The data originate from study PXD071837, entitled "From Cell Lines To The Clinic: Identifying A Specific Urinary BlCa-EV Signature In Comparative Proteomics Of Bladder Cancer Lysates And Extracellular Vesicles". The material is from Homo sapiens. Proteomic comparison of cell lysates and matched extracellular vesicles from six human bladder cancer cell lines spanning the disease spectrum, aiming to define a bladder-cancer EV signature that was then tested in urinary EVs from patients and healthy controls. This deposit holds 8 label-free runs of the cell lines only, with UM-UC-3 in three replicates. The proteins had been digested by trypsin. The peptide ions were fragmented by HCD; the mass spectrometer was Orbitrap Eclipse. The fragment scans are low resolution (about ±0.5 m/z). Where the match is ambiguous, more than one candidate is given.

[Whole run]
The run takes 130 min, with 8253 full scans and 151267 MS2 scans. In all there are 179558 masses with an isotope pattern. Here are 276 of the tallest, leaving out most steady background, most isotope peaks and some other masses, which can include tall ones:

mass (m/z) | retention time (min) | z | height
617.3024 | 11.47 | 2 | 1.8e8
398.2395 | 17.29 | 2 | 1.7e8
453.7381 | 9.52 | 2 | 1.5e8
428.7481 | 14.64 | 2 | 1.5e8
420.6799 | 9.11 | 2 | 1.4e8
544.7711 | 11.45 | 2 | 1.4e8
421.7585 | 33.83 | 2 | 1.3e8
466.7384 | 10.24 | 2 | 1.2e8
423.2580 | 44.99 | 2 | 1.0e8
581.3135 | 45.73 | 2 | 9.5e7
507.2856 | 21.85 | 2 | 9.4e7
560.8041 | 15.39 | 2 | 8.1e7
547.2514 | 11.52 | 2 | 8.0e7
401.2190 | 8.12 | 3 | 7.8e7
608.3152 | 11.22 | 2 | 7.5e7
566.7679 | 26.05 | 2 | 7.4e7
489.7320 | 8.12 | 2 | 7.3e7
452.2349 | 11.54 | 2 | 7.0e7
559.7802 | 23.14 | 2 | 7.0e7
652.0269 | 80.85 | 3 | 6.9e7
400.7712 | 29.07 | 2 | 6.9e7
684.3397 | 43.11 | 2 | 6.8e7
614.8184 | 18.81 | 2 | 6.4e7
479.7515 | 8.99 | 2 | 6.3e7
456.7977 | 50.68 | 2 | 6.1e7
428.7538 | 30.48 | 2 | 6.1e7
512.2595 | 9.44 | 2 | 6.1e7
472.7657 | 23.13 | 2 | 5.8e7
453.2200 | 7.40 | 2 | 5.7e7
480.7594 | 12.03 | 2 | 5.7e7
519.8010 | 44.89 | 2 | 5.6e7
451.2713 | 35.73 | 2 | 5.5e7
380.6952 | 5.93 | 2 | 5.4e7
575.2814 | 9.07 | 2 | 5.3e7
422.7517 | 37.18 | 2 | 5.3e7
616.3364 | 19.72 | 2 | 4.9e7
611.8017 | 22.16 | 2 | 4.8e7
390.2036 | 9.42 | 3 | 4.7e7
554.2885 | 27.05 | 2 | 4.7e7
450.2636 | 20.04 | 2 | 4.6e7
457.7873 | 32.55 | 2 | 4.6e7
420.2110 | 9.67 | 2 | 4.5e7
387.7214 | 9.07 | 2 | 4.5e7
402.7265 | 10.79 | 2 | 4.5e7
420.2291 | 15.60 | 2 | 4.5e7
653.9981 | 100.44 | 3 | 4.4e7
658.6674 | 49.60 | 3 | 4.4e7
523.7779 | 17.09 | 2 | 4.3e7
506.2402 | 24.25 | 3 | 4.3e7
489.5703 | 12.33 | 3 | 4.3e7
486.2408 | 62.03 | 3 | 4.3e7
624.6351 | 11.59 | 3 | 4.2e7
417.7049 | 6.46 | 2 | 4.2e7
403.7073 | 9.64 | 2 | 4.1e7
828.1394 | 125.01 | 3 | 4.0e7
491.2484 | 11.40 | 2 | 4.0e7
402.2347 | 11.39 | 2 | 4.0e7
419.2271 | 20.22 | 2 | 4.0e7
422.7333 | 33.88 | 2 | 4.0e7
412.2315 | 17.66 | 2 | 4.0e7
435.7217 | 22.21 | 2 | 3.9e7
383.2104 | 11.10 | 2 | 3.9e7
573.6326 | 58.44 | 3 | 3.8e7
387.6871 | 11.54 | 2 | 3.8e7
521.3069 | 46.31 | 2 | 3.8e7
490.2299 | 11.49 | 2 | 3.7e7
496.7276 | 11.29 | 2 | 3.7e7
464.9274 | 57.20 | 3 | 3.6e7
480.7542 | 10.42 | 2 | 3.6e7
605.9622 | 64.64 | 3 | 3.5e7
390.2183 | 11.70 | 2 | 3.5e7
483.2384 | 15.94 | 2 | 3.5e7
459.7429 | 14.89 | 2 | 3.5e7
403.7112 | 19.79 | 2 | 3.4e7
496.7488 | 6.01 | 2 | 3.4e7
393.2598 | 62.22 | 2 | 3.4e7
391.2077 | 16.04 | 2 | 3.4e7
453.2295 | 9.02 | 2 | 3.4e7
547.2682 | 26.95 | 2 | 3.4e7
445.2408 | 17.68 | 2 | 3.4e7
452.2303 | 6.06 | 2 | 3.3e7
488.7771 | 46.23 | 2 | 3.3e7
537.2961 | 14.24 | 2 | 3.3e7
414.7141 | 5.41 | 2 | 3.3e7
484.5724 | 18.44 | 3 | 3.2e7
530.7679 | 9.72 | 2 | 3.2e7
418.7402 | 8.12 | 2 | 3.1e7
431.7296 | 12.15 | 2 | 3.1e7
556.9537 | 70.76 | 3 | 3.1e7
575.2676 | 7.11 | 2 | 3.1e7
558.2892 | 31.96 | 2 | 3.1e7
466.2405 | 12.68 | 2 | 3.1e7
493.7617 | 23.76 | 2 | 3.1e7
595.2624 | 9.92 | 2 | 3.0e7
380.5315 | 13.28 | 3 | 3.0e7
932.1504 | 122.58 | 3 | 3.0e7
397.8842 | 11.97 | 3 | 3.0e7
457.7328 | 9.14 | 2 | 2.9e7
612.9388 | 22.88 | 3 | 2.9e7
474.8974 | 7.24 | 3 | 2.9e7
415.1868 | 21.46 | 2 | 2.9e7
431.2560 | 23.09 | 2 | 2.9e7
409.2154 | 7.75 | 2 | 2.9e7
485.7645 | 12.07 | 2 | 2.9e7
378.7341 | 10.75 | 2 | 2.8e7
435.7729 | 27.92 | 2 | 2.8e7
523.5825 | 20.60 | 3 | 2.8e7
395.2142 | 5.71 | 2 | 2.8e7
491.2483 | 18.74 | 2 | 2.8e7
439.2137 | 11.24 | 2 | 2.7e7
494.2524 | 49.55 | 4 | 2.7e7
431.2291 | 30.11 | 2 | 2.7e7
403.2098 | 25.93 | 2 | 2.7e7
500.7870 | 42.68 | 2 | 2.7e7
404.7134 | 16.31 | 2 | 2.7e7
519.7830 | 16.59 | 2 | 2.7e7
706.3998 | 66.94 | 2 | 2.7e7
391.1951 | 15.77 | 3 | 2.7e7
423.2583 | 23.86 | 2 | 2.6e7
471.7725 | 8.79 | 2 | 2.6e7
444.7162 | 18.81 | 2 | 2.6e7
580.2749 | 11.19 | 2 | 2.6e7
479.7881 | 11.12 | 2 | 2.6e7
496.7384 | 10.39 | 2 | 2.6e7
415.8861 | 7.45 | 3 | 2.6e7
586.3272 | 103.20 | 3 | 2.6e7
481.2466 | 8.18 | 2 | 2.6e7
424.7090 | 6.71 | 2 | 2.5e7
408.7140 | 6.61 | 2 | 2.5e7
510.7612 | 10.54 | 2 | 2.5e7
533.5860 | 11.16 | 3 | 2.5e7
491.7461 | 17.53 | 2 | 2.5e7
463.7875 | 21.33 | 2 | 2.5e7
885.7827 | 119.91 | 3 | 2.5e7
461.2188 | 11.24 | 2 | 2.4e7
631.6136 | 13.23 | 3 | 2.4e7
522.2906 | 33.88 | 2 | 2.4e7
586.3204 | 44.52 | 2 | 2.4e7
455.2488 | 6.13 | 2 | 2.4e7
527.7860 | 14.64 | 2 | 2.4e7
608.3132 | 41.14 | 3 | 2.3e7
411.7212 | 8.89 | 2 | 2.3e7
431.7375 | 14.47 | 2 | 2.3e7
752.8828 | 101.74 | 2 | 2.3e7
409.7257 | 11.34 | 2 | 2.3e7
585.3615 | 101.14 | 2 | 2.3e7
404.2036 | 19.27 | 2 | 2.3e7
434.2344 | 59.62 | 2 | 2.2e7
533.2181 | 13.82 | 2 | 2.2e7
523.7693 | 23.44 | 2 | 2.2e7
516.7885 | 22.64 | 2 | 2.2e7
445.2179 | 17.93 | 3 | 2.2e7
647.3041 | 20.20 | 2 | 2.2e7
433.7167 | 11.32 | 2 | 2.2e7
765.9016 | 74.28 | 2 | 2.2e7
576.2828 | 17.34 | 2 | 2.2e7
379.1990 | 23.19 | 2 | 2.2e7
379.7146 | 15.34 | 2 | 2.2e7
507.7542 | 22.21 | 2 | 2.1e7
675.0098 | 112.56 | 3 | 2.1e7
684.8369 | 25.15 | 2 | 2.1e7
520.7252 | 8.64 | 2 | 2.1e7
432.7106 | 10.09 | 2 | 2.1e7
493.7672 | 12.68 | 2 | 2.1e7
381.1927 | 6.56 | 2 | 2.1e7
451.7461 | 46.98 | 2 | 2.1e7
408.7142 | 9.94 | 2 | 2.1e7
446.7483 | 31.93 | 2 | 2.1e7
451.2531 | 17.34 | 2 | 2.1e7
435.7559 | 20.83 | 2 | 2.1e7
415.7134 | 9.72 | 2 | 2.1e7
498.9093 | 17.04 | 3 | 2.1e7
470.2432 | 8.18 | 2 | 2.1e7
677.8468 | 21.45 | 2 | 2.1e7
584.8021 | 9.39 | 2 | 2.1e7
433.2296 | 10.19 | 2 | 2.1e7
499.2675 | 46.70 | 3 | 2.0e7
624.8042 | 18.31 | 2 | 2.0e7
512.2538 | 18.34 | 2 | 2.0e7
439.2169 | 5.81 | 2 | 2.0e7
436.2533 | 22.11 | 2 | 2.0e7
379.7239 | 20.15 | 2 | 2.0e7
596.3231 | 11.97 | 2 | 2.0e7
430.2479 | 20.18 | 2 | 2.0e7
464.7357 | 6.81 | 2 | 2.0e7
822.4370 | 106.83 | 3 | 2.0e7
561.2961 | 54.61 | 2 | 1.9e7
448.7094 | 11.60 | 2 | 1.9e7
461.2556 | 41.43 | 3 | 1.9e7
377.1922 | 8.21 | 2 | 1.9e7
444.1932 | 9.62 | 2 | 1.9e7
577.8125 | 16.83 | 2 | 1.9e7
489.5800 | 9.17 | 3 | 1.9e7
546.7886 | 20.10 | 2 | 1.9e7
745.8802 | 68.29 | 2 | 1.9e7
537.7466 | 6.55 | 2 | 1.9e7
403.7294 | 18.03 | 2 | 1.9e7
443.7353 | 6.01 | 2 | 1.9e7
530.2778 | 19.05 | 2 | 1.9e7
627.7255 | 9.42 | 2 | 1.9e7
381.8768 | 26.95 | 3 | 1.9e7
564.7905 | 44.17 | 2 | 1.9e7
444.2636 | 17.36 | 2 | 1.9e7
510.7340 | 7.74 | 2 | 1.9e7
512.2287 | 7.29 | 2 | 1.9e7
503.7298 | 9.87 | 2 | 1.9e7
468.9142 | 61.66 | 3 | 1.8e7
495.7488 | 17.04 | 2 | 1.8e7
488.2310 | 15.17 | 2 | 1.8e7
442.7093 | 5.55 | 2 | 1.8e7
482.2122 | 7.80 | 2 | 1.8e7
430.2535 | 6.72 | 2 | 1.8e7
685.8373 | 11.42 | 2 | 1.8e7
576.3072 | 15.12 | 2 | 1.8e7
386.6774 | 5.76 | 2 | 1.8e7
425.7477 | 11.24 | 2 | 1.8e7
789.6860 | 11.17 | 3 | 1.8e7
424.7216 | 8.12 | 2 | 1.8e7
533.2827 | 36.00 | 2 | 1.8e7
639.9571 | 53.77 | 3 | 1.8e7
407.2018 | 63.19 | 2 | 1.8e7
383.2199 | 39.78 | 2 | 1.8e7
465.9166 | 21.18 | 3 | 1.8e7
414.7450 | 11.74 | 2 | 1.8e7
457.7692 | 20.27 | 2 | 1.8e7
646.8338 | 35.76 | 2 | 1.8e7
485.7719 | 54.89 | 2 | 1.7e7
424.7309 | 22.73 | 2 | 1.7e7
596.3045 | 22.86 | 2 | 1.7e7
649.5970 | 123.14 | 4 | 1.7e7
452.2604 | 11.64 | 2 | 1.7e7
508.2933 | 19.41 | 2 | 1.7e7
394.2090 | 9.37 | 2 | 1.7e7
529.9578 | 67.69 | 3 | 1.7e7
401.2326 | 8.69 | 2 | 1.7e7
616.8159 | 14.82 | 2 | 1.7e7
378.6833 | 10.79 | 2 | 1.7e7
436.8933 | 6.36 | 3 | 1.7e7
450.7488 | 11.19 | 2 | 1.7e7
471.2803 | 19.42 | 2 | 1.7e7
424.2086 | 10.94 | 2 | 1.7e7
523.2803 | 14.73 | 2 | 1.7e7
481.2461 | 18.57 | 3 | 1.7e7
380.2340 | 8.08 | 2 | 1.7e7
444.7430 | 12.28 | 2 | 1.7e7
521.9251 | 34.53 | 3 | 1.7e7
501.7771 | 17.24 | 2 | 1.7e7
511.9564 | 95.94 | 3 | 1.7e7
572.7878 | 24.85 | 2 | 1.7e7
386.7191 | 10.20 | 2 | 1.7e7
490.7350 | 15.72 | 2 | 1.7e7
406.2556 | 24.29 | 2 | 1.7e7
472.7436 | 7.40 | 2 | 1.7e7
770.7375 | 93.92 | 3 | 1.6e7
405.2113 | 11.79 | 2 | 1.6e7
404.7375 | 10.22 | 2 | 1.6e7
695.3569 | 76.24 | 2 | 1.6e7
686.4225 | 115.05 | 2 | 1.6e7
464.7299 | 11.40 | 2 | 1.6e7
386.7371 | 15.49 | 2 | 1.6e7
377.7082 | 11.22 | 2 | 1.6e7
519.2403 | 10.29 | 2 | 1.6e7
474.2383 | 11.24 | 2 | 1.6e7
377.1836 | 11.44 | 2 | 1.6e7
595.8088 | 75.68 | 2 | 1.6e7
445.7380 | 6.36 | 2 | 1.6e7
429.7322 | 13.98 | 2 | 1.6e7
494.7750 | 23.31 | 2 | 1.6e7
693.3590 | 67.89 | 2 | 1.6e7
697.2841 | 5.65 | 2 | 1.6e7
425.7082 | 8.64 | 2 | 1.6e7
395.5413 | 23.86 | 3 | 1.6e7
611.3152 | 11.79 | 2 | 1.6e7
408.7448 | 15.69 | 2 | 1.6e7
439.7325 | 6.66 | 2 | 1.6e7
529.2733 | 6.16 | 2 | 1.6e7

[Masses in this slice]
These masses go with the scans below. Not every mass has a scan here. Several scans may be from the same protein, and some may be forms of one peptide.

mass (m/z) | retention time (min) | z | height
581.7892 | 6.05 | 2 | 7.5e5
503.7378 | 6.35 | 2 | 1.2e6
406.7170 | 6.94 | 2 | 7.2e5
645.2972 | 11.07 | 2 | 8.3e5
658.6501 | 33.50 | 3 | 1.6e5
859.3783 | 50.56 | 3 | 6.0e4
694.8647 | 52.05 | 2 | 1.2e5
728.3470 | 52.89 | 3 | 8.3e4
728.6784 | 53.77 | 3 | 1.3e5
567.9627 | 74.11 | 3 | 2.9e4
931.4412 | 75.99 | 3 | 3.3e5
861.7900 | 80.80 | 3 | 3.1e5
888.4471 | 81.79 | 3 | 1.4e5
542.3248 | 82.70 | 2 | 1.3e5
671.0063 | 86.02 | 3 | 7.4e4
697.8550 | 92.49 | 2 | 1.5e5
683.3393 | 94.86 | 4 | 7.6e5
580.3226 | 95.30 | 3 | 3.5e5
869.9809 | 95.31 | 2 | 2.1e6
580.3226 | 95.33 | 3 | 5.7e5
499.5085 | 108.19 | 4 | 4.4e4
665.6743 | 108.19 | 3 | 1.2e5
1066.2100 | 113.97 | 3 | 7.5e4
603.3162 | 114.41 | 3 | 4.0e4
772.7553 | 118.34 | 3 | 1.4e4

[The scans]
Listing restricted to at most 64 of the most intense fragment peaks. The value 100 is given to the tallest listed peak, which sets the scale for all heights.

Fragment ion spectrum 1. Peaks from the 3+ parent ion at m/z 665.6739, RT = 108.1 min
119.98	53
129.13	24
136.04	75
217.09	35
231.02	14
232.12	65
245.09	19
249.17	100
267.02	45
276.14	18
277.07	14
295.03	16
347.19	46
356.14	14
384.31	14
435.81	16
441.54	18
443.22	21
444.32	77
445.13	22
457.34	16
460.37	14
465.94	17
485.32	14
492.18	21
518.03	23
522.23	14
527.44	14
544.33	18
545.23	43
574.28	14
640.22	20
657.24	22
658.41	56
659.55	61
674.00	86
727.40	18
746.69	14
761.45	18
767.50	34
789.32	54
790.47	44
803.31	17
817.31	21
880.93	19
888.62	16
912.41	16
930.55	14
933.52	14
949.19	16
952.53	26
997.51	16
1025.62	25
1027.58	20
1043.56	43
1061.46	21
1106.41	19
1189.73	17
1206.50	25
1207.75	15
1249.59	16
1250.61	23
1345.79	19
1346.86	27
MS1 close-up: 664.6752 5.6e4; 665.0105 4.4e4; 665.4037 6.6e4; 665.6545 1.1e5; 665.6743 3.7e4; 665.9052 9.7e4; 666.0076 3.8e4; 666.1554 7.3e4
Top hit: EFPFKPPSIYMITPN[+0.9840]GR, probability 99%
Protein: Ubiquitin-conjugating enzyme E2 J2 (UBE2J2, Q8N2K1)
Peak annotations:
| m/z | ion |
|---|---|
| 119.98 | immonium F |
| 136.04 | immonium Y |
| 232.12 | y2 |
| 249.17 | a2 |
| 347.19 | y3 |
| 356.14 | b3-H2O |
| 444.32 | y4 |
| 445.13 | y4 iso1 |
| 465.94 | b8++ |
| 522.23 | b9++ |
| 545.23 | y5 |
| 658.41 | y6 |
| 674.00 | y12++ |
| 767.50 | b13-H2O++ |
| 789.32 | y7 |
| 930.55 | b8 |
| 933.52 | y16++ |
| 952.53 | y8 |
| 1025.62 | b9-H2O |
| 1043.56 | b9 |
| 1206.50 | b10 |
| 1249.59 | y11 |
| 1346.86 | y12 |

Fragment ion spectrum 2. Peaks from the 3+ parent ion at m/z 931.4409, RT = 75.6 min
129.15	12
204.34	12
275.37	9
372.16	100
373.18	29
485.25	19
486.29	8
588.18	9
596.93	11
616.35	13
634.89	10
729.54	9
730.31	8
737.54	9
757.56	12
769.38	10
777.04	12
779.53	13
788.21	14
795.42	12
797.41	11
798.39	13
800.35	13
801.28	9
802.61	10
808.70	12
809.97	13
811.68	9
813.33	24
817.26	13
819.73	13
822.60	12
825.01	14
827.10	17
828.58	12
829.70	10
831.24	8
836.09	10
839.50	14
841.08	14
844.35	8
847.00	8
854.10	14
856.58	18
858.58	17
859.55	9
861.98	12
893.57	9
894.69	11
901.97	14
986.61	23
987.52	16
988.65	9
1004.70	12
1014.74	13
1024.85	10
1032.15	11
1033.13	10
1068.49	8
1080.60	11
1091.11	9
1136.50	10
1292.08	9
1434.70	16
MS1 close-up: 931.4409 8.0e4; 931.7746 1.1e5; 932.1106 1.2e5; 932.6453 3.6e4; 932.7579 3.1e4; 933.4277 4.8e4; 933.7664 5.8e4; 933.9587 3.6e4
Top hit: GGPPGQFHDNANGGQN[+0.9840]GTVQEIMIPAGK, probability 50%; alternatively GGPPGQFHDNAN[+0.9840]GGQNGTVQEIMIPAGK, probability 30%
Protein: Far upstream element-binding protein 2 (KHSRP, Q92945), if the peptide is right
Peak annotations (best match):
| m/z | ion |
|---|---|
| 129.15 | y1-H2O |
| 204.34 | y2 |
| 275.37 | y3 |
| 372.16 | y4 |
| 373.18 | y4 iso1 |
| 485.25 | y5 |
| 486.29 | y5 iso1 |
| 596.93 | b12++ |
| 616.35 | y6 |
| 729.54 | y7 |
| 809.97 | y23+++ |
| 858.58 | y8 |
| 859.55 | y8 iso1 |
| 986.61 | y9 |
| 987.52 | y9 iso1 |
| 1434.70 | b15 |

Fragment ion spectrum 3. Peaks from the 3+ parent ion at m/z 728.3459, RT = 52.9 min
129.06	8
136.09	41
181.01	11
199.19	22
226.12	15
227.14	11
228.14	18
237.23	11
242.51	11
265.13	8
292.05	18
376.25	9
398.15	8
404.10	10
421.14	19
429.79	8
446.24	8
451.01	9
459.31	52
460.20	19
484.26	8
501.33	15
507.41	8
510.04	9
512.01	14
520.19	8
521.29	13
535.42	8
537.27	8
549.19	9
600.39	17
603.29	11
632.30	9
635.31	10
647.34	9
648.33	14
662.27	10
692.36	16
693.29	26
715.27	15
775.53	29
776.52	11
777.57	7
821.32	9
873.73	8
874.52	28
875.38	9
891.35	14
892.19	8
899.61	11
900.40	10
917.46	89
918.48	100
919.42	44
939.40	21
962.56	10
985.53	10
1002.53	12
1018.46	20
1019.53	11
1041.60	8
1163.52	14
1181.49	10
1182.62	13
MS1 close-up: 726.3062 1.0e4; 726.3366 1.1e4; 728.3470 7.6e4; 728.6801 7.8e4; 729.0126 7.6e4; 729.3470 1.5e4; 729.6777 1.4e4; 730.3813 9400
Top hit: ILQEYQVQYTPQGDSDNGK, probability 99%
Protein: Glutaminase kidney isoform, mitochondrial (GLS, O94925)
Peak annotations:
| m/z | ion |
|---|---|
| 129.06 | y1-H2O |
| 136.09 | immonium Y |
| 199.19 | a2 |
| 459.31 | y9++ |
| 484.26 | b4 |
| 510.04 | y10++ |
| 520.19 | y5 |
| 635.31 | y6 |
| 647.34 | b5 |
| 692.36 | y7 |
| 775.53 | b6 |
| 776.52 | b6 iso1 |
| 874.52 | b7 |
| 875.38 | b7 iso1 |
| 917.46 | y9 |
| 985.53 | b8-NH3 |
| 1002.53 | b8 |
| 1018.46 | y10 |
| 1019.53 | y10 iso1 |
| 1163.52 | y11-H2O |
| 1181.49 | y11 |

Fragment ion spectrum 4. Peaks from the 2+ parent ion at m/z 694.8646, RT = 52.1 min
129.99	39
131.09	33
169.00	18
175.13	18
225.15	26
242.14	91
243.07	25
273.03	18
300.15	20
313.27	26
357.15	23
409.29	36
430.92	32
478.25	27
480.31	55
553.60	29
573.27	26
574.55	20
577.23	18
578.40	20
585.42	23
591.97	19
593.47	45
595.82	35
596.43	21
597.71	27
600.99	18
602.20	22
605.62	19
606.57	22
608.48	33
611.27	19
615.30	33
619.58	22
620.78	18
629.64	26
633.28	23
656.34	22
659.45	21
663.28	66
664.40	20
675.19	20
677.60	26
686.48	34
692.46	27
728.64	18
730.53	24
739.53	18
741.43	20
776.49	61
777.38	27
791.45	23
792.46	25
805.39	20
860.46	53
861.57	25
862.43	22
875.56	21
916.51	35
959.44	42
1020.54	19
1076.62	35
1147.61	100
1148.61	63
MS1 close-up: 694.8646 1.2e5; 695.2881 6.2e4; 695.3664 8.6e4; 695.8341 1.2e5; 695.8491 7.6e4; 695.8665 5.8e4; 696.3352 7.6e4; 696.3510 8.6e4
Top hit: LQAGGSVLGQAMEK, probability 99%
Protein: Lanosterol 14-alpha demethylase (CYP51A1, Q16850)
Peak annotations:
| m/z | ion |
|---|---|
| 225.15 | b2-NH3 |
| 242.14 | b2 |
| 313.27 | b3 |
| 409.29 | b5-H2O |
| 478.25 | y4 |
| 574.55 | y12++ |
| 663.28 | y6 |
| 664.40 | y6 iso1 |
| 776.49 | y7 |
| 777.38 | y7 iso1 |
| 875.56 | y8 |
| 1076.62 | y11 |
| 1147.61 | y12 |
| 1148.61 | y12 iso1 |

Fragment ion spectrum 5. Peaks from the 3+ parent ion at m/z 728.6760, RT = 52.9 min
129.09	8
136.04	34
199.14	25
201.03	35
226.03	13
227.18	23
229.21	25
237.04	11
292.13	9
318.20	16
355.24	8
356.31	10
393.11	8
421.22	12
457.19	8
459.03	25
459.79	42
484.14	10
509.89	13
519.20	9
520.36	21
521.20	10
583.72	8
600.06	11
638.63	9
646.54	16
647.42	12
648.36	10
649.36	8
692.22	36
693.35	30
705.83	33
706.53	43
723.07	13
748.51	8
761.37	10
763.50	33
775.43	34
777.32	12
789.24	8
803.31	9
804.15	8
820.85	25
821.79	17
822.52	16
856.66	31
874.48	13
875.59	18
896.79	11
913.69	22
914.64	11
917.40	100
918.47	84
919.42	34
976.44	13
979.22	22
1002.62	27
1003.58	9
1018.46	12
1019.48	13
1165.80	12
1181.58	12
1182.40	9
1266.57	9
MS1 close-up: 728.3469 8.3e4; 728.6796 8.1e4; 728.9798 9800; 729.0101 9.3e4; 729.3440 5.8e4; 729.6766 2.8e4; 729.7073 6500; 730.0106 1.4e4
Against scan 3, this peptide measures about 0.99 Da heavier. Recurring here: scan 3's b4, b7, b8, y5, y7 and y9++.
Top hit: ILQEYQVQYTPQ[+0.9840]GDSDNGK, probability 60%; alternatively ILQEYQVQYTPQGDSDN[+0.9840]GK, probability 25%; alternatively ILQEYQVQ[+0.9840]YTPQGDSDNGK, probability 5%
Protein: Glutaminase kidney isoform, mitochondrial (GLS, O94925)
Peak annotations (best match):
| m/z | ion |
|---|---|
| 129.09 | y1-H2O |
| 136.04 | immonium Y |
| 199.14 | a2 |
| 227.18 | b2 |
| 318.20 | y3 |
| 355.24 | b3 |
| 459.79 | y9++ |
| 484.14 | b4 |
| 520.36 | y5 |
| 521.20 | y5 iso1 |
| 692.22 | y7 |
| 723.07 | precursor-H2O+++ |
| 775.43 | b6 or b13++ |
| 803.31 | y8-H2O |
| 856.66 | b7-H2O |
| 874.48 | b7 |
| 1002.62 | b8 |
| 1003.58 | b8 iso1 |
| 1019.48 | y10 or b18++ |
| 1165.80 | b9 |
| 1266.57 | b10 |

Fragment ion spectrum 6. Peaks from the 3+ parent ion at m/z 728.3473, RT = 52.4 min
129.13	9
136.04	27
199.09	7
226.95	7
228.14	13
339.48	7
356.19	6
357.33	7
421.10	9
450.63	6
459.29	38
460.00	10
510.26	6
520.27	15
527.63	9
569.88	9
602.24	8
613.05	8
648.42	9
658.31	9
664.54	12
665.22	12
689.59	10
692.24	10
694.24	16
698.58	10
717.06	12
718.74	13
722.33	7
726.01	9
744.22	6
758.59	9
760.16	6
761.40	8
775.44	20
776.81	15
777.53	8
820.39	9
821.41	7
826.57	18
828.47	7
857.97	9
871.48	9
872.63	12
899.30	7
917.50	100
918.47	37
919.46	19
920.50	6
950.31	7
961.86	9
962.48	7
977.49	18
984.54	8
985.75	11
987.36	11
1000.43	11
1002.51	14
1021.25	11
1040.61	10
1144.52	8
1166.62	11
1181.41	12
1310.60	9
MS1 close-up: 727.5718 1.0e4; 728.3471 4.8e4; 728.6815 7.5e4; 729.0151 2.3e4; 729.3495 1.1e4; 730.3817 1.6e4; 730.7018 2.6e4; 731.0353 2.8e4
Same precursor as scan 3. The peaks in common include scan 3's b6, b8, y5, y7, y9, y9++ and y11.
Top hit: ILQEYQVQYTPQGDSDNGK, probability 90%
Protein: Glutaminase kidney isoform, mitochondrial (GLS, O94925)
Peak annotations:
| m/z | ion |
|---|---|
| 129.13 | y1-H2O |
| 136.04 | immonium Y |
| 199.09 | a2 |
| 459.29 | y9++ |
| 520.27 | y5 |
| 692.24 | y7 |
| 722.33 | precursor-H2O+++ |
| 775.44 | b6 |
| 820.39 | y8 |
| 899.30 | y9-H2O |
| 917.50 | y9 |
| 918.47 | y9 iso1 |
| 984.54 | b8-H2O |
| 1000.43 | y10-H2O |
| 1002.51 | b8 |
| 1181.41 | y11 |

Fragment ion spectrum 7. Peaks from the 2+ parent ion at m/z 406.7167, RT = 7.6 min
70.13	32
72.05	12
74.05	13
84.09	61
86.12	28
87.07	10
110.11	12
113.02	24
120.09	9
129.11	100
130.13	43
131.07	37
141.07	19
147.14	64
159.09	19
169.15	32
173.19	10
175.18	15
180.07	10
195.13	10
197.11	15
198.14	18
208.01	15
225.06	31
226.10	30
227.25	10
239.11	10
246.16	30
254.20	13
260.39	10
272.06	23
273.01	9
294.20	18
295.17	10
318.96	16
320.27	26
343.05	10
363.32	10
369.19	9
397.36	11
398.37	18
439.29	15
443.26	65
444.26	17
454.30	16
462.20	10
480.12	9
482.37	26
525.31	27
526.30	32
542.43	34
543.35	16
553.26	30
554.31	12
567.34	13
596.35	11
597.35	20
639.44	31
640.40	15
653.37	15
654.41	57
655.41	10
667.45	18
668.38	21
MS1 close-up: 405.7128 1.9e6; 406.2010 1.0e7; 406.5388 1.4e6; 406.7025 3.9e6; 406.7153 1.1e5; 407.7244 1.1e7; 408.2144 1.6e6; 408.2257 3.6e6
Top hit: ASTSPPPR, probability 95%
Protein: Isoform 2 of Trinucleotide repeat-containing gene 18 protein (TNRC18, O15417-2)
Peak annotations:
| m/z | ion |
|---|---|
| 70.13 | immonium P |
| 141.07 | b2-H2O |
| 159.09 | b2 |
| 175.18 | y1 |
| 254.20 | y2-H2O |
| 272.06 | y2 |
| 369.19 | y3 |
| 553.26 | y5 |
| 554.31 | y5 iso1 |
| 654.41 | y6 |
| 655.41 | y6 iso1 |

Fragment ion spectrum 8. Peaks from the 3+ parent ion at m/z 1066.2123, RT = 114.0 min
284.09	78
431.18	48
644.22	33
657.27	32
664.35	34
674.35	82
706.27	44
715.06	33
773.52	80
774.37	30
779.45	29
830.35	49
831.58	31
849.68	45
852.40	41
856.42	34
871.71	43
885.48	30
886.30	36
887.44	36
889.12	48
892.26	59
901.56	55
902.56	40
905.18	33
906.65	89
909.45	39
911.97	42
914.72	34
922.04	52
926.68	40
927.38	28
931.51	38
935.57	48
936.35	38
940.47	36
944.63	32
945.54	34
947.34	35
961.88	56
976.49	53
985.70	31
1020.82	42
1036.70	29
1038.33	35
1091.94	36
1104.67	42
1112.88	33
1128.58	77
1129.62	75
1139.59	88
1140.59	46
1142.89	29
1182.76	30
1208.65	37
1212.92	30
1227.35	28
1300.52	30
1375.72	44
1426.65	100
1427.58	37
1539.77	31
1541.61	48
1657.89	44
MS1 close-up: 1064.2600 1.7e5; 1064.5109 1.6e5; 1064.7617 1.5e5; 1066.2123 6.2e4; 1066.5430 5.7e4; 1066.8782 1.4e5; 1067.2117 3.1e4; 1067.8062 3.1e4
Top hit: SSIYGRPGAC[+57.0215]YVDIPADFVNLQVNVNSIK, probability 90%
Peak annotations:
| m/z | ion |
|---|---|
| 664.35 | b6 |
| 674.35 | y6 |
| 773.52 | y7 |
| 774.37 | y7 iso1 |
| 886.30 | y16++ |
| 901.56 | y8 |
| 902.56 | y8 iso1 |
| 911.97 | b17++ |
| 985.70 | b18++ |
| 1091.94 | b20++ |
| 1128.58 | y10 |
| 1212.92 | b22++ |
| 1426.65 | b13 |
| 1427.58 | b13 iso1 |
| 1539.77 | b14 |
| 1657.89 | y15 |

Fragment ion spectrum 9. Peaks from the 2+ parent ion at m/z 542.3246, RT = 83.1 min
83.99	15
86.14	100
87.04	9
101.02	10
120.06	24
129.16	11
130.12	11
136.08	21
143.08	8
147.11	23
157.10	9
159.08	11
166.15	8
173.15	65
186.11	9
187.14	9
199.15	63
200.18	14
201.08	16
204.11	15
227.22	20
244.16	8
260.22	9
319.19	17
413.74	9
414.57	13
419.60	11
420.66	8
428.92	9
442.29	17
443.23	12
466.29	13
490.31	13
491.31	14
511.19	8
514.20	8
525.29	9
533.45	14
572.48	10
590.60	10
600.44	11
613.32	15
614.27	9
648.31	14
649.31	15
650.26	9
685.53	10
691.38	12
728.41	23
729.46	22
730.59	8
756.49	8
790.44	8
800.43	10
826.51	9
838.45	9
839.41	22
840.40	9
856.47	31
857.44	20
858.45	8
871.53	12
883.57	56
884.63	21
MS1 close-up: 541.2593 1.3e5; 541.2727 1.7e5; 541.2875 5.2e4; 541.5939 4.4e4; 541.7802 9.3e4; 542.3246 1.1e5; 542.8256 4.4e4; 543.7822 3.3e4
Top hit: SLGPENLLLK, probability 90%
Protein: Phospholipid-transporting ATPase IG (ATP11C, Q8NB49)
Peak annotations:
| m/z | ion |
|---|---|
| 86.14 | immonium L/I |
| 129.16 | y1-H2O |
| 147.11 | y1 |
| 173.15 | a2 |
| 201.08 | b2 |
| 260.22 | y2 |
| 413.74 | y7++ |
| 442.29 | y8++ |
| 466.29 | b5-H2O |
| 533.45 | precursor-H2O++ |
| 600.44 | y5 |
| 826.51 | y7 |
| 883.57 | y8 |
| 884.63 | y8 iso1 |

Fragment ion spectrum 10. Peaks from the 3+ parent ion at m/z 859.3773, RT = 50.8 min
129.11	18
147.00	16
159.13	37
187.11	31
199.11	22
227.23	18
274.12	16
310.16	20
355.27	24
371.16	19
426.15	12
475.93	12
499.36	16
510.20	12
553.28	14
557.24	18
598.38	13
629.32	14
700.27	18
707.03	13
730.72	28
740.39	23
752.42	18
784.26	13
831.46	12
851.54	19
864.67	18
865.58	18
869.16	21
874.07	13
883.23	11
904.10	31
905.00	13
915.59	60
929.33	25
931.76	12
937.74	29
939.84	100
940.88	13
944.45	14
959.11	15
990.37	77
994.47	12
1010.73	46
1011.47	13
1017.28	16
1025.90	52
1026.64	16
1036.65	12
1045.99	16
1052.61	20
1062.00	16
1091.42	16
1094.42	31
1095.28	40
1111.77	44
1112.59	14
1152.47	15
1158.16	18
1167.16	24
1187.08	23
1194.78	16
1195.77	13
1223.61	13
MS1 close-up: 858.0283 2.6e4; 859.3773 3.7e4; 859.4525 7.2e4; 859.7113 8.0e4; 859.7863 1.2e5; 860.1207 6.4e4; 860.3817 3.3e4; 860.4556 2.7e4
Top hit: GESDPAYQQYQDAAN[+0.9840]NLREDYK, probability 85%; alternatively GESDPAYQQYQDAANN[+0.9840]LREDYK, probability 10%
Protein: Protein disulfide-isomerase A4 (PDIA4, P13667)
Peak annotations (best match):
| m/z | ion |
|---|---|
| 129.11 | y1-H2O |
| 147.00 | y1 |
| 159.13 | a2 |
| 187.11 | b2 |
| 274.12 | b3 |
| 310.16 | y2 |
| 371.16 | b4-H2O |
| 557.24 | b6 |
| 831.46 | b8-NH3 |
| 929.33 | y15++ |
| 937.74 | y7 |
| 1010.73 | y16++ |
| 1045.99 | y17++ |
| 1052.61 | y8 |
| 1094.42 | y18++ |
| 1152.47 | y19++ |
| 1194.78 | y10 |

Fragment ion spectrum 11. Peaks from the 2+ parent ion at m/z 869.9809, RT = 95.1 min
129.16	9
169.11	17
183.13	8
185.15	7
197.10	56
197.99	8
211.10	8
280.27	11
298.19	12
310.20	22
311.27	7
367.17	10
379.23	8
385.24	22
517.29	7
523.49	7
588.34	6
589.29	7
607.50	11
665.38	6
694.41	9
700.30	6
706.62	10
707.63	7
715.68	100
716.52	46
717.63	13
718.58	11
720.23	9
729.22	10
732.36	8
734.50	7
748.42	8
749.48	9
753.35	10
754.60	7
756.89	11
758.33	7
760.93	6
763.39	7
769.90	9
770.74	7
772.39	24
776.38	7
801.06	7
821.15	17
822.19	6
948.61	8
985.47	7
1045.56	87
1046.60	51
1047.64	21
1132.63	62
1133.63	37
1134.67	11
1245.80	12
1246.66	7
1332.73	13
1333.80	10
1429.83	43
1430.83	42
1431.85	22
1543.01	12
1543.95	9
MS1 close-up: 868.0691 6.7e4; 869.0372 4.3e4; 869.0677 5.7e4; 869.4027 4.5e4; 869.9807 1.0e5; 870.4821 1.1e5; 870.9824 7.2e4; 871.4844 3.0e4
Top hit: VPLPSLSPTMQAGTIAR, probability 99%
Protein: Dihydrolipoyllysine-residue acetyltransferase component of pyruvate dehydrogenase complex, mitochondrial (DLAT, P10515)
Peak annotations:
| m/z | ion |
|---|---|
| 169.11 | a2 |
| 197.10 | b2 |
| 310.20 | b3 |
| 379.23 | a4 |
| 517.29 | y5 |
| 523.49 | y10++ |
| 588.34 | y6 |
| 589.29 | b6-H2O |
| 607.50 | b6 |
| 694.41 | b7 |
| 706.62 | y14-H2O++ |
| 715.68 | y14++ |
| 772.39 | y15++ |
| 948.61 | y9 |
| 1045.56 | y10 |
| 1046.60 | y10 iso1 |
| 1132.63 | y11 |
| 1133.63 | y11 iso1 |
| 1245.80 | y12 |
| 1246.66 | y12 iso1 |
| 1332.73 | y13 |
| 1333.80 | y13 iso1 |
| 1429.83 | y14 |
| 1430.83 | y14 iso1 |
| 1543.01 | y15 |
| 1543.95 | y15 iso1 |

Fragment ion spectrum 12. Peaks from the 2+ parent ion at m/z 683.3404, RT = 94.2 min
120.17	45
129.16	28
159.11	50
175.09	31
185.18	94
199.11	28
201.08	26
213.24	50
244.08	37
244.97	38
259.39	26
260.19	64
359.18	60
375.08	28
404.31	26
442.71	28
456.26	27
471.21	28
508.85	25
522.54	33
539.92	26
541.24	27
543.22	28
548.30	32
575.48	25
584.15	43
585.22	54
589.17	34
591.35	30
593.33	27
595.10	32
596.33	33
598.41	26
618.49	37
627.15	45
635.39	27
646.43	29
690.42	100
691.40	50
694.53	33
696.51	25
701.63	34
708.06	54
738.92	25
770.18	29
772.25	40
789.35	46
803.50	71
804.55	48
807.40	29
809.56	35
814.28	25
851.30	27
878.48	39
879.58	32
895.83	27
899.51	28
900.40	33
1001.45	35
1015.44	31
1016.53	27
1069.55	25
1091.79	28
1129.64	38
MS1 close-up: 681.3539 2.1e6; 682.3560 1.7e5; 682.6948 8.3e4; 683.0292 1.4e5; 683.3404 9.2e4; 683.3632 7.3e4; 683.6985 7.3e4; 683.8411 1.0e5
Top hit: no reliable match

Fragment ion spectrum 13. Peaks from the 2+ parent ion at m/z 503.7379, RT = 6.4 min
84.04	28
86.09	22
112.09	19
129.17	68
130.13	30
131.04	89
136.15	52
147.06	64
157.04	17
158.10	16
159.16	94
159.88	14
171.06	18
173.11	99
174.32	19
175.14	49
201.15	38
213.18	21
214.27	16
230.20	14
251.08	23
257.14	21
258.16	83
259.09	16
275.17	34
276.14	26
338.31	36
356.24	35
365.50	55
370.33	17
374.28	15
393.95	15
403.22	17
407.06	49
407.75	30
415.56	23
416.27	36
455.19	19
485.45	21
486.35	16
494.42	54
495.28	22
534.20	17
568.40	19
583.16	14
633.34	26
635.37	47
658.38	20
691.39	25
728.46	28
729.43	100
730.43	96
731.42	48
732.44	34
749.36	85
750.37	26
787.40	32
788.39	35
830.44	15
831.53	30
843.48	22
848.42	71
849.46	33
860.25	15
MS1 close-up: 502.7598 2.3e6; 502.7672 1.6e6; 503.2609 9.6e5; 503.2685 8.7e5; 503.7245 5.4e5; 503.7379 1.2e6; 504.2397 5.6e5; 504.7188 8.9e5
Top hit: SAVNTEEEK, probability 99%
Protein: Alpha-mannosidase 2 (MAN2A1, Q16706)
Peak annotations:
| m/z | ion |
|---|---|
| 129.17 | y1-H2O |
| 131.04 | a2 |
| 147.06 | y1 |
| 159.16 | b2 |
| 230.20 | a3 |
| 258.16 | b3 |
| 455.19 | b5-H2O |
| 494.42 | precursor-H2O++ |
| 534.20 | y4 |
| 635.37 | y5 |
| 749.36 | y6 |
| 750.37 | y6 iso1 |
| 830.44 | y7-H2O |
| 848.42 | y7 |
| 849.46 | y7 iso1 |
| 860.25 | b8 |

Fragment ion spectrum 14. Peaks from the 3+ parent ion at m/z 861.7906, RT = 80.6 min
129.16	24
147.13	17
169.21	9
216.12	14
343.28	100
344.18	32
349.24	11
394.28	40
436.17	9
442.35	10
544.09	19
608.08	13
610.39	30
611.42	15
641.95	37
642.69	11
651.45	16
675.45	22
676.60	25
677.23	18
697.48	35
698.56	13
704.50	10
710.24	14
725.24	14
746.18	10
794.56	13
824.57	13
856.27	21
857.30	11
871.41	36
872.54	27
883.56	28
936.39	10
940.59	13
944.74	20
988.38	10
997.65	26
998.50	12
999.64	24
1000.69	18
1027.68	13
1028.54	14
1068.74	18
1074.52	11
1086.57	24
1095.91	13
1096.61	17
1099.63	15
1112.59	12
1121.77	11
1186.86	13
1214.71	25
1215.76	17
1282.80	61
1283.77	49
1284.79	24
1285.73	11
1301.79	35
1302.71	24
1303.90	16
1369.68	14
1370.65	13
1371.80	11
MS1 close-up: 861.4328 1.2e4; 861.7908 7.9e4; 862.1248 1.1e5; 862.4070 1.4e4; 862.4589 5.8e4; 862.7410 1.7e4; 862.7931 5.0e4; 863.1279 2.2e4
Top hit: KPPAPPSPVQSQSPSTNWSPAVPVK, probability 99%
Protein: Serine/arginine repetitive matrix protein 1 (SRRM1, Q8IYB3)
Peak annotations:
| m/z | ion |
|---|---|
| 129.16 | y1-H2O |
| 147.13 | y1 |
| 343.28 | y3 |
| 349.24 | y7++ |
| 394.28 | b4 |
| 442.35 | y4 |
| 544.09 | b11++ |
| 608.08 | b12++ |
| 610.39 | y6 |
| 611.42 | y6 iso1 |
| 641.95 | y12++ |
| 651.45 | b13++ |
| 675.45 | b7 |
| 676.60 | y13-H2O++ |
| 697.48 | y7 |
| 698.56 | y7 iso1 |
| 871.41 | b9 |
| 883.56 | y8 |
| 997.65 | y9 |
| 999.64 | b10 |
| 1000.69 | b10 iso1 |
| 1086.57 | b11 or y21-H2O++ |
| 1095.91 | y21++ |
| 1214.71 | b12 |
| 1215.76 | b12 iso1 |
| 1282.80 | y12 |
| 1283.77 | y12 iso1 |
| 1301.79 | b13 |
| 1302.71 | b13 iso1 |
| 1369.68 | y13 |
| 1370.65 | y13 iso1 |

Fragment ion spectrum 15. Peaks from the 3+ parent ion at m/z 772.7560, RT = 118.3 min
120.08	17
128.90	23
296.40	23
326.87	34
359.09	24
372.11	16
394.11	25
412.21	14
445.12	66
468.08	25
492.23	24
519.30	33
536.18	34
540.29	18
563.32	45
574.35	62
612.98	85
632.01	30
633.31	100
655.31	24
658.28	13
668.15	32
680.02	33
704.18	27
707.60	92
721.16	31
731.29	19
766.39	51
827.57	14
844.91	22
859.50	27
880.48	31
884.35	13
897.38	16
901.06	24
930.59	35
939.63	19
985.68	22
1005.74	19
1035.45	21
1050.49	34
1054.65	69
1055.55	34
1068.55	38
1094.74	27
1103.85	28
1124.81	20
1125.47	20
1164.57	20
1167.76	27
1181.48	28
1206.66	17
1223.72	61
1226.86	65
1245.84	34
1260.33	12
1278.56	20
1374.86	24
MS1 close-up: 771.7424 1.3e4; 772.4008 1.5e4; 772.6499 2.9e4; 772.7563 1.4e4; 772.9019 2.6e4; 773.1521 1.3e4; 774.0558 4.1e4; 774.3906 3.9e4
Top hit: EHAFQITGPLPAPLLVLC[+57.0215]PSR, probability 99%
Protein: Pleckstrin homology domain-containing family N member 1 (PLEKHN1, Q494U1)
Peak annotations:
| m/z | ion |
|---|---|
| 120.08 | immonium F |
| 359.09 | y3 |
| 519.30 | y4 |
| 563.32 | y10++ |
| 612.98 | b5 |
| 632.01 | b12++ or y5 |
| 668.15 | y12++ |
| 680.02 | b13++ |
| 731.29 | y6 |
| 884.35 | b8 |
| 1054.65 | y9 |
| 1055.55 | y9 iso1 |
| 1125.47 | y10 |

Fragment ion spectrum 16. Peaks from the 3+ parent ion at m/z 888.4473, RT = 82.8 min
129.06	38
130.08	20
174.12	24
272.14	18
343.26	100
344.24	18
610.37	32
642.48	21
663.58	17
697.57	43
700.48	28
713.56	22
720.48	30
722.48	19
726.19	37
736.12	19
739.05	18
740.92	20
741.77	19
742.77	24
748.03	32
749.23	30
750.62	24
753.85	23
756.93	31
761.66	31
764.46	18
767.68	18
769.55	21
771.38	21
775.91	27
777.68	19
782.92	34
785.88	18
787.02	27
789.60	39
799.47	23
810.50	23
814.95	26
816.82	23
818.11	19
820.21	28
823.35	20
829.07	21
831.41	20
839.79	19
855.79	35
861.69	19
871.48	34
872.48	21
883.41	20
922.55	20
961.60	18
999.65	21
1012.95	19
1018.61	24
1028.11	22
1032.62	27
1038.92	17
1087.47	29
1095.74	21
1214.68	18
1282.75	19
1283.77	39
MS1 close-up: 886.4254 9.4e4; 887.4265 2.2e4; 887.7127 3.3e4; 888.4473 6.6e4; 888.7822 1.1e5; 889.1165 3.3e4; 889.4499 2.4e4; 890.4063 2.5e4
Relative to scan 14, the neutral mass is about 79.97 Da heavier. The peaks in common include that scan's b9, b10, b12, y3, y6, y7, y8 and y12.
Top hit: KPPAPPSPVQSQS[+79.9663]PSTNWSPAVPVK, probability 75%; alternatively KPPAPPSPVQS[+79.9663]QSPSTNWSPAVPVK, probability 10%; alternatively KPPAPPSPVQSQSPS[+79.9663]TNWSPAVPVK, probability 5%
Protein: Serine/arginine repetitive matrix protein 1 (SRRM1, Q8IYB3)
Peak annotations (best match):
| m/z | ion |
|---|---|
| 129.06 | y1-H2O |
| 343.26 | y3 |
| 610.37 | y6 |
| 697.57 | y7 |
| 789.60 | y14++ |
| 855.79 | precursor-H3PO4+++ |
| 871.48 | b9 |
| 872.48 | b9 iso1 |
| 883.41 | y8 |
| 999.65 | b10 |
| 1018.61 | b19-H2O++ |
| 1038.92 | y19++ |
| 1087.47 | y20++ |
| 1214.68 | b12 |
| 1282.75 | y12 |
| 1283.77 | b13-H3PO4 |

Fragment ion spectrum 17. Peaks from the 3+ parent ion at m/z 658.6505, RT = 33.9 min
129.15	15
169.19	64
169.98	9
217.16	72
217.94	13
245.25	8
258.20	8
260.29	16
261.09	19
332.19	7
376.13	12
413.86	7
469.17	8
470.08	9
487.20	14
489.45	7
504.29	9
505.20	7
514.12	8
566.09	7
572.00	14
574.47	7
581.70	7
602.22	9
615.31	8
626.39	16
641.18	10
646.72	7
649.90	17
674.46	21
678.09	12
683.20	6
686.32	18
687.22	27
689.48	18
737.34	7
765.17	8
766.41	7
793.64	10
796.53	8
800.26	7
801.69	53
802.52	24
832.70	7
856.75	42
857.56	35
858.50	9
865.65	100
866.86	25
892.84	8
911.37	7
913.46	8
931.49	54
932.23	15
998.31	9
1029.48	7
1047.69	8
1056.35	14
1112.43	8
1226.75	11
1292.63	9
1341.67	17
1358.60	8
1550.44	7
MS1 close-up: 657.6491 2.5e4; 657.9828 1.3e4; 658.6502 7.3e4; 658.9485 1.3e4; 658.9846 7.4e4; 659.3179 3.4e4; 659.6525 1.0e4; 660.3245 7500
Top hit: LMQDDNRGLEQGIQDNK, probability 99%
Protein: Alpha-mannosidase 2 (MAN2A1, Q16706)
Peak annotations:
| m/z | ion |
|---|---|
| 129.15 | y1-H2O |
| 217.16 | a2 |
| 245.25 | b2 |
| 261.09 | y2 |
| 376.13 | y3 |
| 487.20 | y4-NH3 |
| 504.29 | y4 |
| 674.46 | y6 |
| 686.32 | y12++ |
| 800.26 | b14++ |
| 801.69 | y14++ |
| 865.65 | y15++ |
| 931.49 | y8 |

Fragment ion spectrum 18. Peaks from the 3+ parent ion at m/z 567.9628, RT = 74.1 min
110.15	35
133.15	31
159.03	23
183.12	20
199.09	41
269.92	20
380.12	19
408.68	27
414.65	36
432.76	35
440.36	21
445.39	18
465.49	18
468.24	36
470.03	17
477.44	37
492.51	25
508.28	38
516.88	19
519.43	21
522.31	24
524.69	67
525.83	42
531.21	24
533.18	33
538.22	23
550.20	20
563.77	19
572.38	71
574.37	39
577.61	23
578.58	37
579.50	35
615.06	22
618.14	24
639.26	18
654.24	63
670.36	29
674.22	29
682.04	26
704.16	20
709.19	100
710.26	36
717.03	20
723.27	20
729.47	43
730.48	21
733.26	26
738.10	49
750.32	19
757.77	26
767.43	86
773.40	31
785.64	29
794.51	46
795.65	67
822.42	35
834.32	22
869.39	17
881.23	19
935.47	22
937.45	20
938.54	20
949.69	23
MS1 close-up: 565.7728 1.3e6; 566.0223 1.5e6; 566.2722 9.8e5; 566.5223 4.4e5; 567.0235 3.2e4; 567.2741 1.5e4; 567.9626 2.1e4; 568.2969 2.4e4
Top hit: IPEQSVLLLHAC[+57.0215]AHN, probability 99%
Protein: Aspartate aminotransferase, mitochondrial (GOT2, P00505)
Peak annotations:
| m/z | ion |
|---|---|
| 110.15 | immonium H |
| 133.15 | y1 |
| 183.12 | a2 |
| 269.92 | y2 |
| 468.24 | b4 or y8++ |
| 524.69 | y9++ |
| 538.22 | b5-NH3 |
| 572.38 | y5 |
| 574.37 | y10++ |
| 618.14 | y11++ |
| 654.24 | b6 |
| 682.04 | y12++ |
| 709.19 | y6 |
| 710.26 | y6 iso1 |
| 717.03 | b13++ |
| 767.43 | b7 |
| 785.64 | b14++ |
| 822.42 | y7 |
| 935.47 | y8 |

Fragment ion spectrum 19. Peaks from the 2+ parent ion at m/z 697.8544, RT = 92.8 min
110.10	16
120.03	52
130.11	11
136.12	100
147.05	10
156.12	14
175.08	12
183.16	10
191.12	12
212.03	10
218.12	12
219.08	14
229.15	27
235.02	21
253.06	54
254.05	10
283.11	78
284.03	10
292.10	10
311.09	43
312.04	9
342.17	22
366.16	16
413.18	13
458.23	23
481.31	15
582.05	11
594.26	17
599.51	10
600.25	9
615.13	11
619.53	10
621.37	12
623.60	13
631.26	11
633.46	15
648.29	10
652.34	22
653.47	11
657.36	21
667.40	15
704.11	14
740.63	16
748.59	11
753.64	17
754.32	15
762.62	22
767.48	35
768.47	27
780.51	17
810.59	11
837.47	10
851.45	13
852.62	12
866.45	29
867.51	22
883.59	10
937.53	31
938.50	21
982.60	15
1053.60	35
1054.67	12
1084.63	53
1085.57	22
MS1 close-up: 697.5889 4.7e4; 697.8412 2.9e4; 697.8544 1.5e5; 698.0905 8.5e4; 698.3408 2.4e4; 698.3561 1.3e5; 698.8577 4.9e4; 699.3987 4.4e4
Top hit: YFFAVDTAYVAK, probability 95%
Protein: Protein YIF1A (YIF1A, O95070)
Peak annotations:
| m/z | ion |
|---|---|
| 120.03 | immonium F |
| 130.11 | y1-NH3 |
| 147.05 | y1 |
| 218.12 | y2 |
| 283.11 | a2 |
| 311.09 | b2 |
| 458.23 | b3 |
| 600.25 | a5 |
| 652.34 | y6 |
| 653.47 | y6 iso1 |
| 767.48 | y7 |
| 866.45 | y8 |
| 937.53 | y9 |
| 938.50 | y9 iso1 |
| 1084.63 | y10 |
| 1085.57 | y10 iso1 |

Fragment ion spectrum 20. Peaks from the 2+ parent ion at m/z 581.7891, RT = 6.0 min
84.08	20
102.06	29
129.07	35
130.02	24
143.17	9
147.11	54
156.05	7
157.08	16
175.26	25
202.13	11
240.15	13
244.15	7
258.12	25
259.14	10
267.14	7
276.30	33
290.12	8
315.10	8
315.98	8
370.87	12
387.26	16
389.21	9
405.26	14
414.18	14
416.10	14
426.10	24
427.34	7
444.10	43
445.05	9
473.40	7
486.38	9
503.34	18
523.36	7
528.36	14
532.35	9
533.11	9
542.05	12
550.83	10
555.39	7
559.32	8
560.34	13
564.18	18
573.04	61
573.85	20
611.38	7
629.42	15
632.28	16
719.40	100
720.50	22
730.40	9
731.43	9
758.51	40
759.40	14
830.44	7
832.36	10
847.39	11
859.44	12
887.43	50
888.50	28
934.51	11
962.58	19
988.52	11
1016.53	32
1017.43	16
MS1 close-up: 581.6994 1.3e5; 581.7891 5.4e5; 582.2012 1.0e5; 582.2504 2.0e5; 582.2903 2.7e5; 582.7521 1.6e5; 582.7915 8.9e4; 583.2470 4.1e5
Compared with scan 13, the neutral mass is about 156.10 Da heavier. Shared peaks include that scan's y1. Shifted by that mass: scan 13's b2 to 315.10 (b3 here), b3 to 414.18 (b4 here), b8 to 1016.53 (b9 here).
Top hit: RSAVNTEEEK, probability 99%
Protein: Alpha-mannosidase 2 (MAN2A1, Q16706)
Peak annotations:
| m/z | ion |
|---|---|
| 129.07 | a1 |
| 147.11 | y1 |
| 244.15 | b2 |
| 258.12 | y2-H2O |
| 276.30 | y2 |
| 315.10 | b3 |
| 387.26 | y3-H2O |
| 405.26 | y3 |
| 414.18 | b4 |
| 528.36 | b5 |
| 573.04 | precursor-H2O++ |
| 611.38 | b6-H2O |
| 629.42 | b6 |
| 731.43 | y6-H2O |
| 758.51 | b7 |
| 759.40 | b7 iso1 |
| 830.44 | y7-H2O |
| 887.43 | b8 |
| 888.50 | b8 iso1 |
| 988.52 | y9-H2O or a9 |
| 1016.53 | b9 |
| 1017.43 | b9 iso1 |

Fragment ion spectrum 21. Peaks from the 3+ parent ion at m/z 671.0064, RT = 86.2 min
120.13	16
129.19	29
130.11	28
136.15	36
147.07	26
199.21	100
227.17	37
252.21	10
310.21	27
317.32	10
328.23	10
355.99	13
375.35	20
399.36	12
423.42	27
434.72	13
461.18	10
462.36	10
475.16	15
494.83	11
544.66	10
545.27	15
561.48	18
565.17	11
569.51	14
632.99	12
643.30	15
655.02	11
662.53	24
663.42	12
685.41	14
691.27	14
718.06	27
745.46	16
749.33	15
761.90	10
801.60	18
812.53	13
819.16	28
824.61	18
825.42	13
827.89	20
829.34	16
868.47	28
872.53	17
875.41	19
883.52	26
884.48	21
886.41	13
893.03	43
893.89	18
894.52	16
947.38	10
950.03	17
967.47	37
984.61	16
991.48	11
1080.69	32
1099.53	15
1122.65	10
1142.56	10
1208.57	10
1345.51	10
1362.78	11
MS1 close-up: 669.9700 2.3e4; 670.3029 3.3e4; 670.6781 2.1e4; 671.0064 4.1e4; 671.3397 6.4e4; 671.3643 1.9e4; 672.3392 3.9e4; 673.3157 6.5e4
Top hit: ILESASSN[+0.9840]SHLADYVLYK, probability 80%
Protein: Alpha-mannosidase 2 (MAN2A1, Q16706), if the peptide is right
Peak annotations:
| m/z | ion |
|---|---|
| 129.19 | y1-H2O |
| 136.15 | immonium Y |
| 147.07 | y1 |
| 199.21 | a2 |
| 227.17 | b2 |
| 310.21 | y2 |
| 328.23 | a3 |
| 423.42 | y3 |
| 561.48 | y9++ |
| 655.02 | b13-H2O++ |
| 662.53 | y11++ |
| 685.41 | y5 |
| 745.46 | b14++ |
| 749.33 | y13++ |
| 893.03 | y16++ |
| 967.47 | y8-NH3 |
| 984.61 | y8 |
| 1208.57 | y10 |

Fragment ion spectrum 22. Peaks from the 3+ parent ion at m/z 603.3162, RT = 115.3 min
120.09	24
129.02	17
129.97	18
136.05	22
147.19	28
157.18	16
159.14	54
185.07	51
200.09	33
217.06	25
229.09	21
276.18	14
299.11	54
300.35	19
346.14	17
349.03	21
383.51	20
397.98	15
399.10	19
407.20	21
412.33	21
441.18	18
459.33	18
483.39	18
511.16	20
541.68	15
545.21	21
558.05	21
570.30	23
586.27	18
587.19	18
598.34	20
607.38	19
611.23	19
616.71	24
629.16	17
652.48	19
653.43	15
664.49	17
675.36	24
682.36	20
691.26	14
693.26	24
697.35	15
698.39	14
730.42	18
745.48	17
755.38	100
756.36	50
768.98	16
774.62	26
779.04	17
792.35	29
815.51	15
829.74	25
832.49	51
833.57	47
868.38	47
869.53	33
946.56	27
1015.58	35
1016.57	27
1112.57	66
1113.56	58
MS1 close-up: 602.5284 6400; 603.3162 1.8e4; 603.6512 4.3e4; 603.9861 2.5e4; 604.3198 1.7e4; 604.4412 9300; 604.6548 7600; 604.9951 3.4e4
Top hit: AYLESEVAISEELVQK, probability 85%
Protein: Reticulon-4 (RTN4, Q9NQC3)
Peak annotations:
| m/z | ion |
|---|---|
| 136.05 | immonium Y |
| 147.19 | y1 |
| 217.06 | b2-H2O |
| 459.33 | b4-H2O |
| 598.34 | y5-H2O |
| 652.48 | b12-H2O++ |
| 675.36 | b6-H2O |
| 693.26 | b6 |
| 745.48 | y6 |
| 792.35 | b7 |
| 815.51 | y7-NH3 |
| 832.49 | y7 |

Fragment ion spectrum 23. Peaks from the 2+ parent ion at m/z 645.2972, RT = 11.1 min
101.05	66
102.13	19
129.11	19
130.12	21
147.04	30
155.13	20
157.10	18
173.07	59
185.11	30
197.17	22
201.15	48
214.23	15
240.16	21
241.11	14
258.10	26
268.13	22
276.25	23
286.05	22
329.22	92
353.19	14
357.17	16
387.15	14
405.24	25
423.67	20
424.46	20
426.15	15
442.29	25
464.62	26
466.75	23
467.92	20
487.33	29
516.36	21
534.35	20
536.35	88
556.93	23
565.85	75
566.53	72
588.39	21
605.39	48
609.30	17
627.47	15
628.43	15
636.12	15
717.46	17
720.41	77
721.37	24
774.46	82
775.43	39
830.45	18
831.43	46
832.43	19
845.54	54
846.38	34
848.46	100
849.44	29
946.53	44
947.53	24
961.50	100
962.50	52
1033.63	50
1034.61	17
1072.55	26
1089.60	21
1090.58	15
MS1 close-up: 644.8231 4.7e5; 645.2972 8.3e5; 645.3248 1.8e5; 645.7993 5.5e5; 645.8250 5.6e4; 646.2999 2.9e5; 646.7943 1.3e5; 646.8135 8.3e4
Top hit: AEQLQDAEEEK, probability 99%
Protein: Thioredoxin-related transmembrane protein 4 (TMX4, Q9H1E5)
Peak annotations:
| m/z | ion |
|---|---|
| 129.11 | y1-H2O |
| 130.12 | y1-NH3 |
| 147.04 | y1 |
| 173.07 | a2 |
| 201.15 | b2 |
| 276.25 | y2 |
| 329.22 | b3 |
| 405.24 | y3 |
| 442.29 | b4 |
| 534.35 | y4 |
| 605.39 | y5 |
| 720.41 | y6 |
| 721.37 | y6 iso1 |
| 830.45 | y7-H2O |
| 848.46 | y7 |
| 849.44 | y7 iso1 |
| 961.50 | y8 |
| 962.50 | y8 iso1 |
| 1072.55 | y9-NH3 |
| 1089.60 | y9 |
| 1090.58 | y9 iso1 |

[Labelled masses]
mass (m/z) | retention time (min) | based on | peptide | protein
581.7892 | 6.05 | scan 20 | RSAVNTEEEK | MAN2A1
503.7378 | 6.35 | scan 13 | SAVNTEEEK | MAN2A1
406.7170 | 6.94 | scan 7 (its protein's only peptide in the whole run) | ASTSPPPR | TNRC18 (rests on one peptide)
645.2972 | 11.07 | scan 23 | AEQLQDAEEEK | TMX4
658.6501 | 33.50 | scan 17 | LMQDDNRGLEQGIQDNK | MAN2A1
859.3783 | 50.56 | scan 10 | GESDPAYQQYQDAAN[+0.9840]NLREDYK (site uncertain) | PDIA4
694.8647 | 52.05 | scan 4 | LQAGGSVLGQAMEK | CYP51A1
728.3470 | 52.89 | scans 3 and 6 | ILQEYQVQYTPQGDSDNGK | GLS
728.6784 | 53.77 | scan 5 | ILQEYQVQYTPQ[+0.9840]GDSDNGK (site uncertain) | GLS
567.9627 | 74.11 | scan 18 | IPEQSVLLLHAC[+57.0215]AHN | GOT2
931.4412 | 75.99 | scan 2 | GGPPGQFHDNANGGQN[+0.9840]GTVQEIMIPAGK (only a guess) | KHSRP, if the peptide is right
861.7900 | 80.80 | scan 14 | KPPAPPSPVQSQSPSTNWSPAVPVK | SRRM1
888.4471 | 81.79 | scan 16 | KPPAPPSPVQSQS[+79.9663]PSTNWSPAVPVK (site uncertain) | SRRM1
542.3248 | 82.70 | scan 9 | SLGPENLLLK | ATP11C
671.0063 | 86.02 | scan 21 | ILESASSN[+0.9840]SHLADYVLYK (uncertain) | MAN2A1, if the peptide is right
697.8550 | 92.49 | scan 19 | YFFAVDTAYVAK | YIF1A
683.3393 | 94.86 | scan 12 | unassigned | -
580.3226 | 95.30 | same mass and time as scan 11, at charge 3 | VPLPSLSPTMQAGTIAR | DLAT
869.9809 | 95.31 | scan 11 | VPLPSLSPTMQAGTIAR | DLAT
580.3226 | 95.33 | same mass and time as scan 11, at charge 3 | VPLPSLSPTMQAGTIAR | DLAT
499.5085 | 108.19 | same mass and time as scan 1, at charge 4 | EFPFKPPSIYMITPN[+0.9840]GR | UBE2J2
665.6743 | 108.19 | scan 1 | EFPFKPPSIYMITPN[+0.9840]GR | UBE2J2
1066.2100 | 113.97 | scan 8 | SSIYGRPGAC[+57.0215]YVDIPADFVNLQVNVNSIK | -
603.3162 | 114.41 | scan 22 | AYLESEVAISEELVQK | RTN4
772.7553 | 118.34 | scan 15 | EHAFQITGPLPAPLLVLC[+57.0215]PSR | PLEKHN1

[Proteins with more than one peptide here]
- Scans 13, 17 and 20: 3 peptides of Alpha-mannosidase 2 (MAN2A1, Q16706). These scans cover residues 958-974 and 987-996 of its 1144 residues. Scan 21 may belong here too.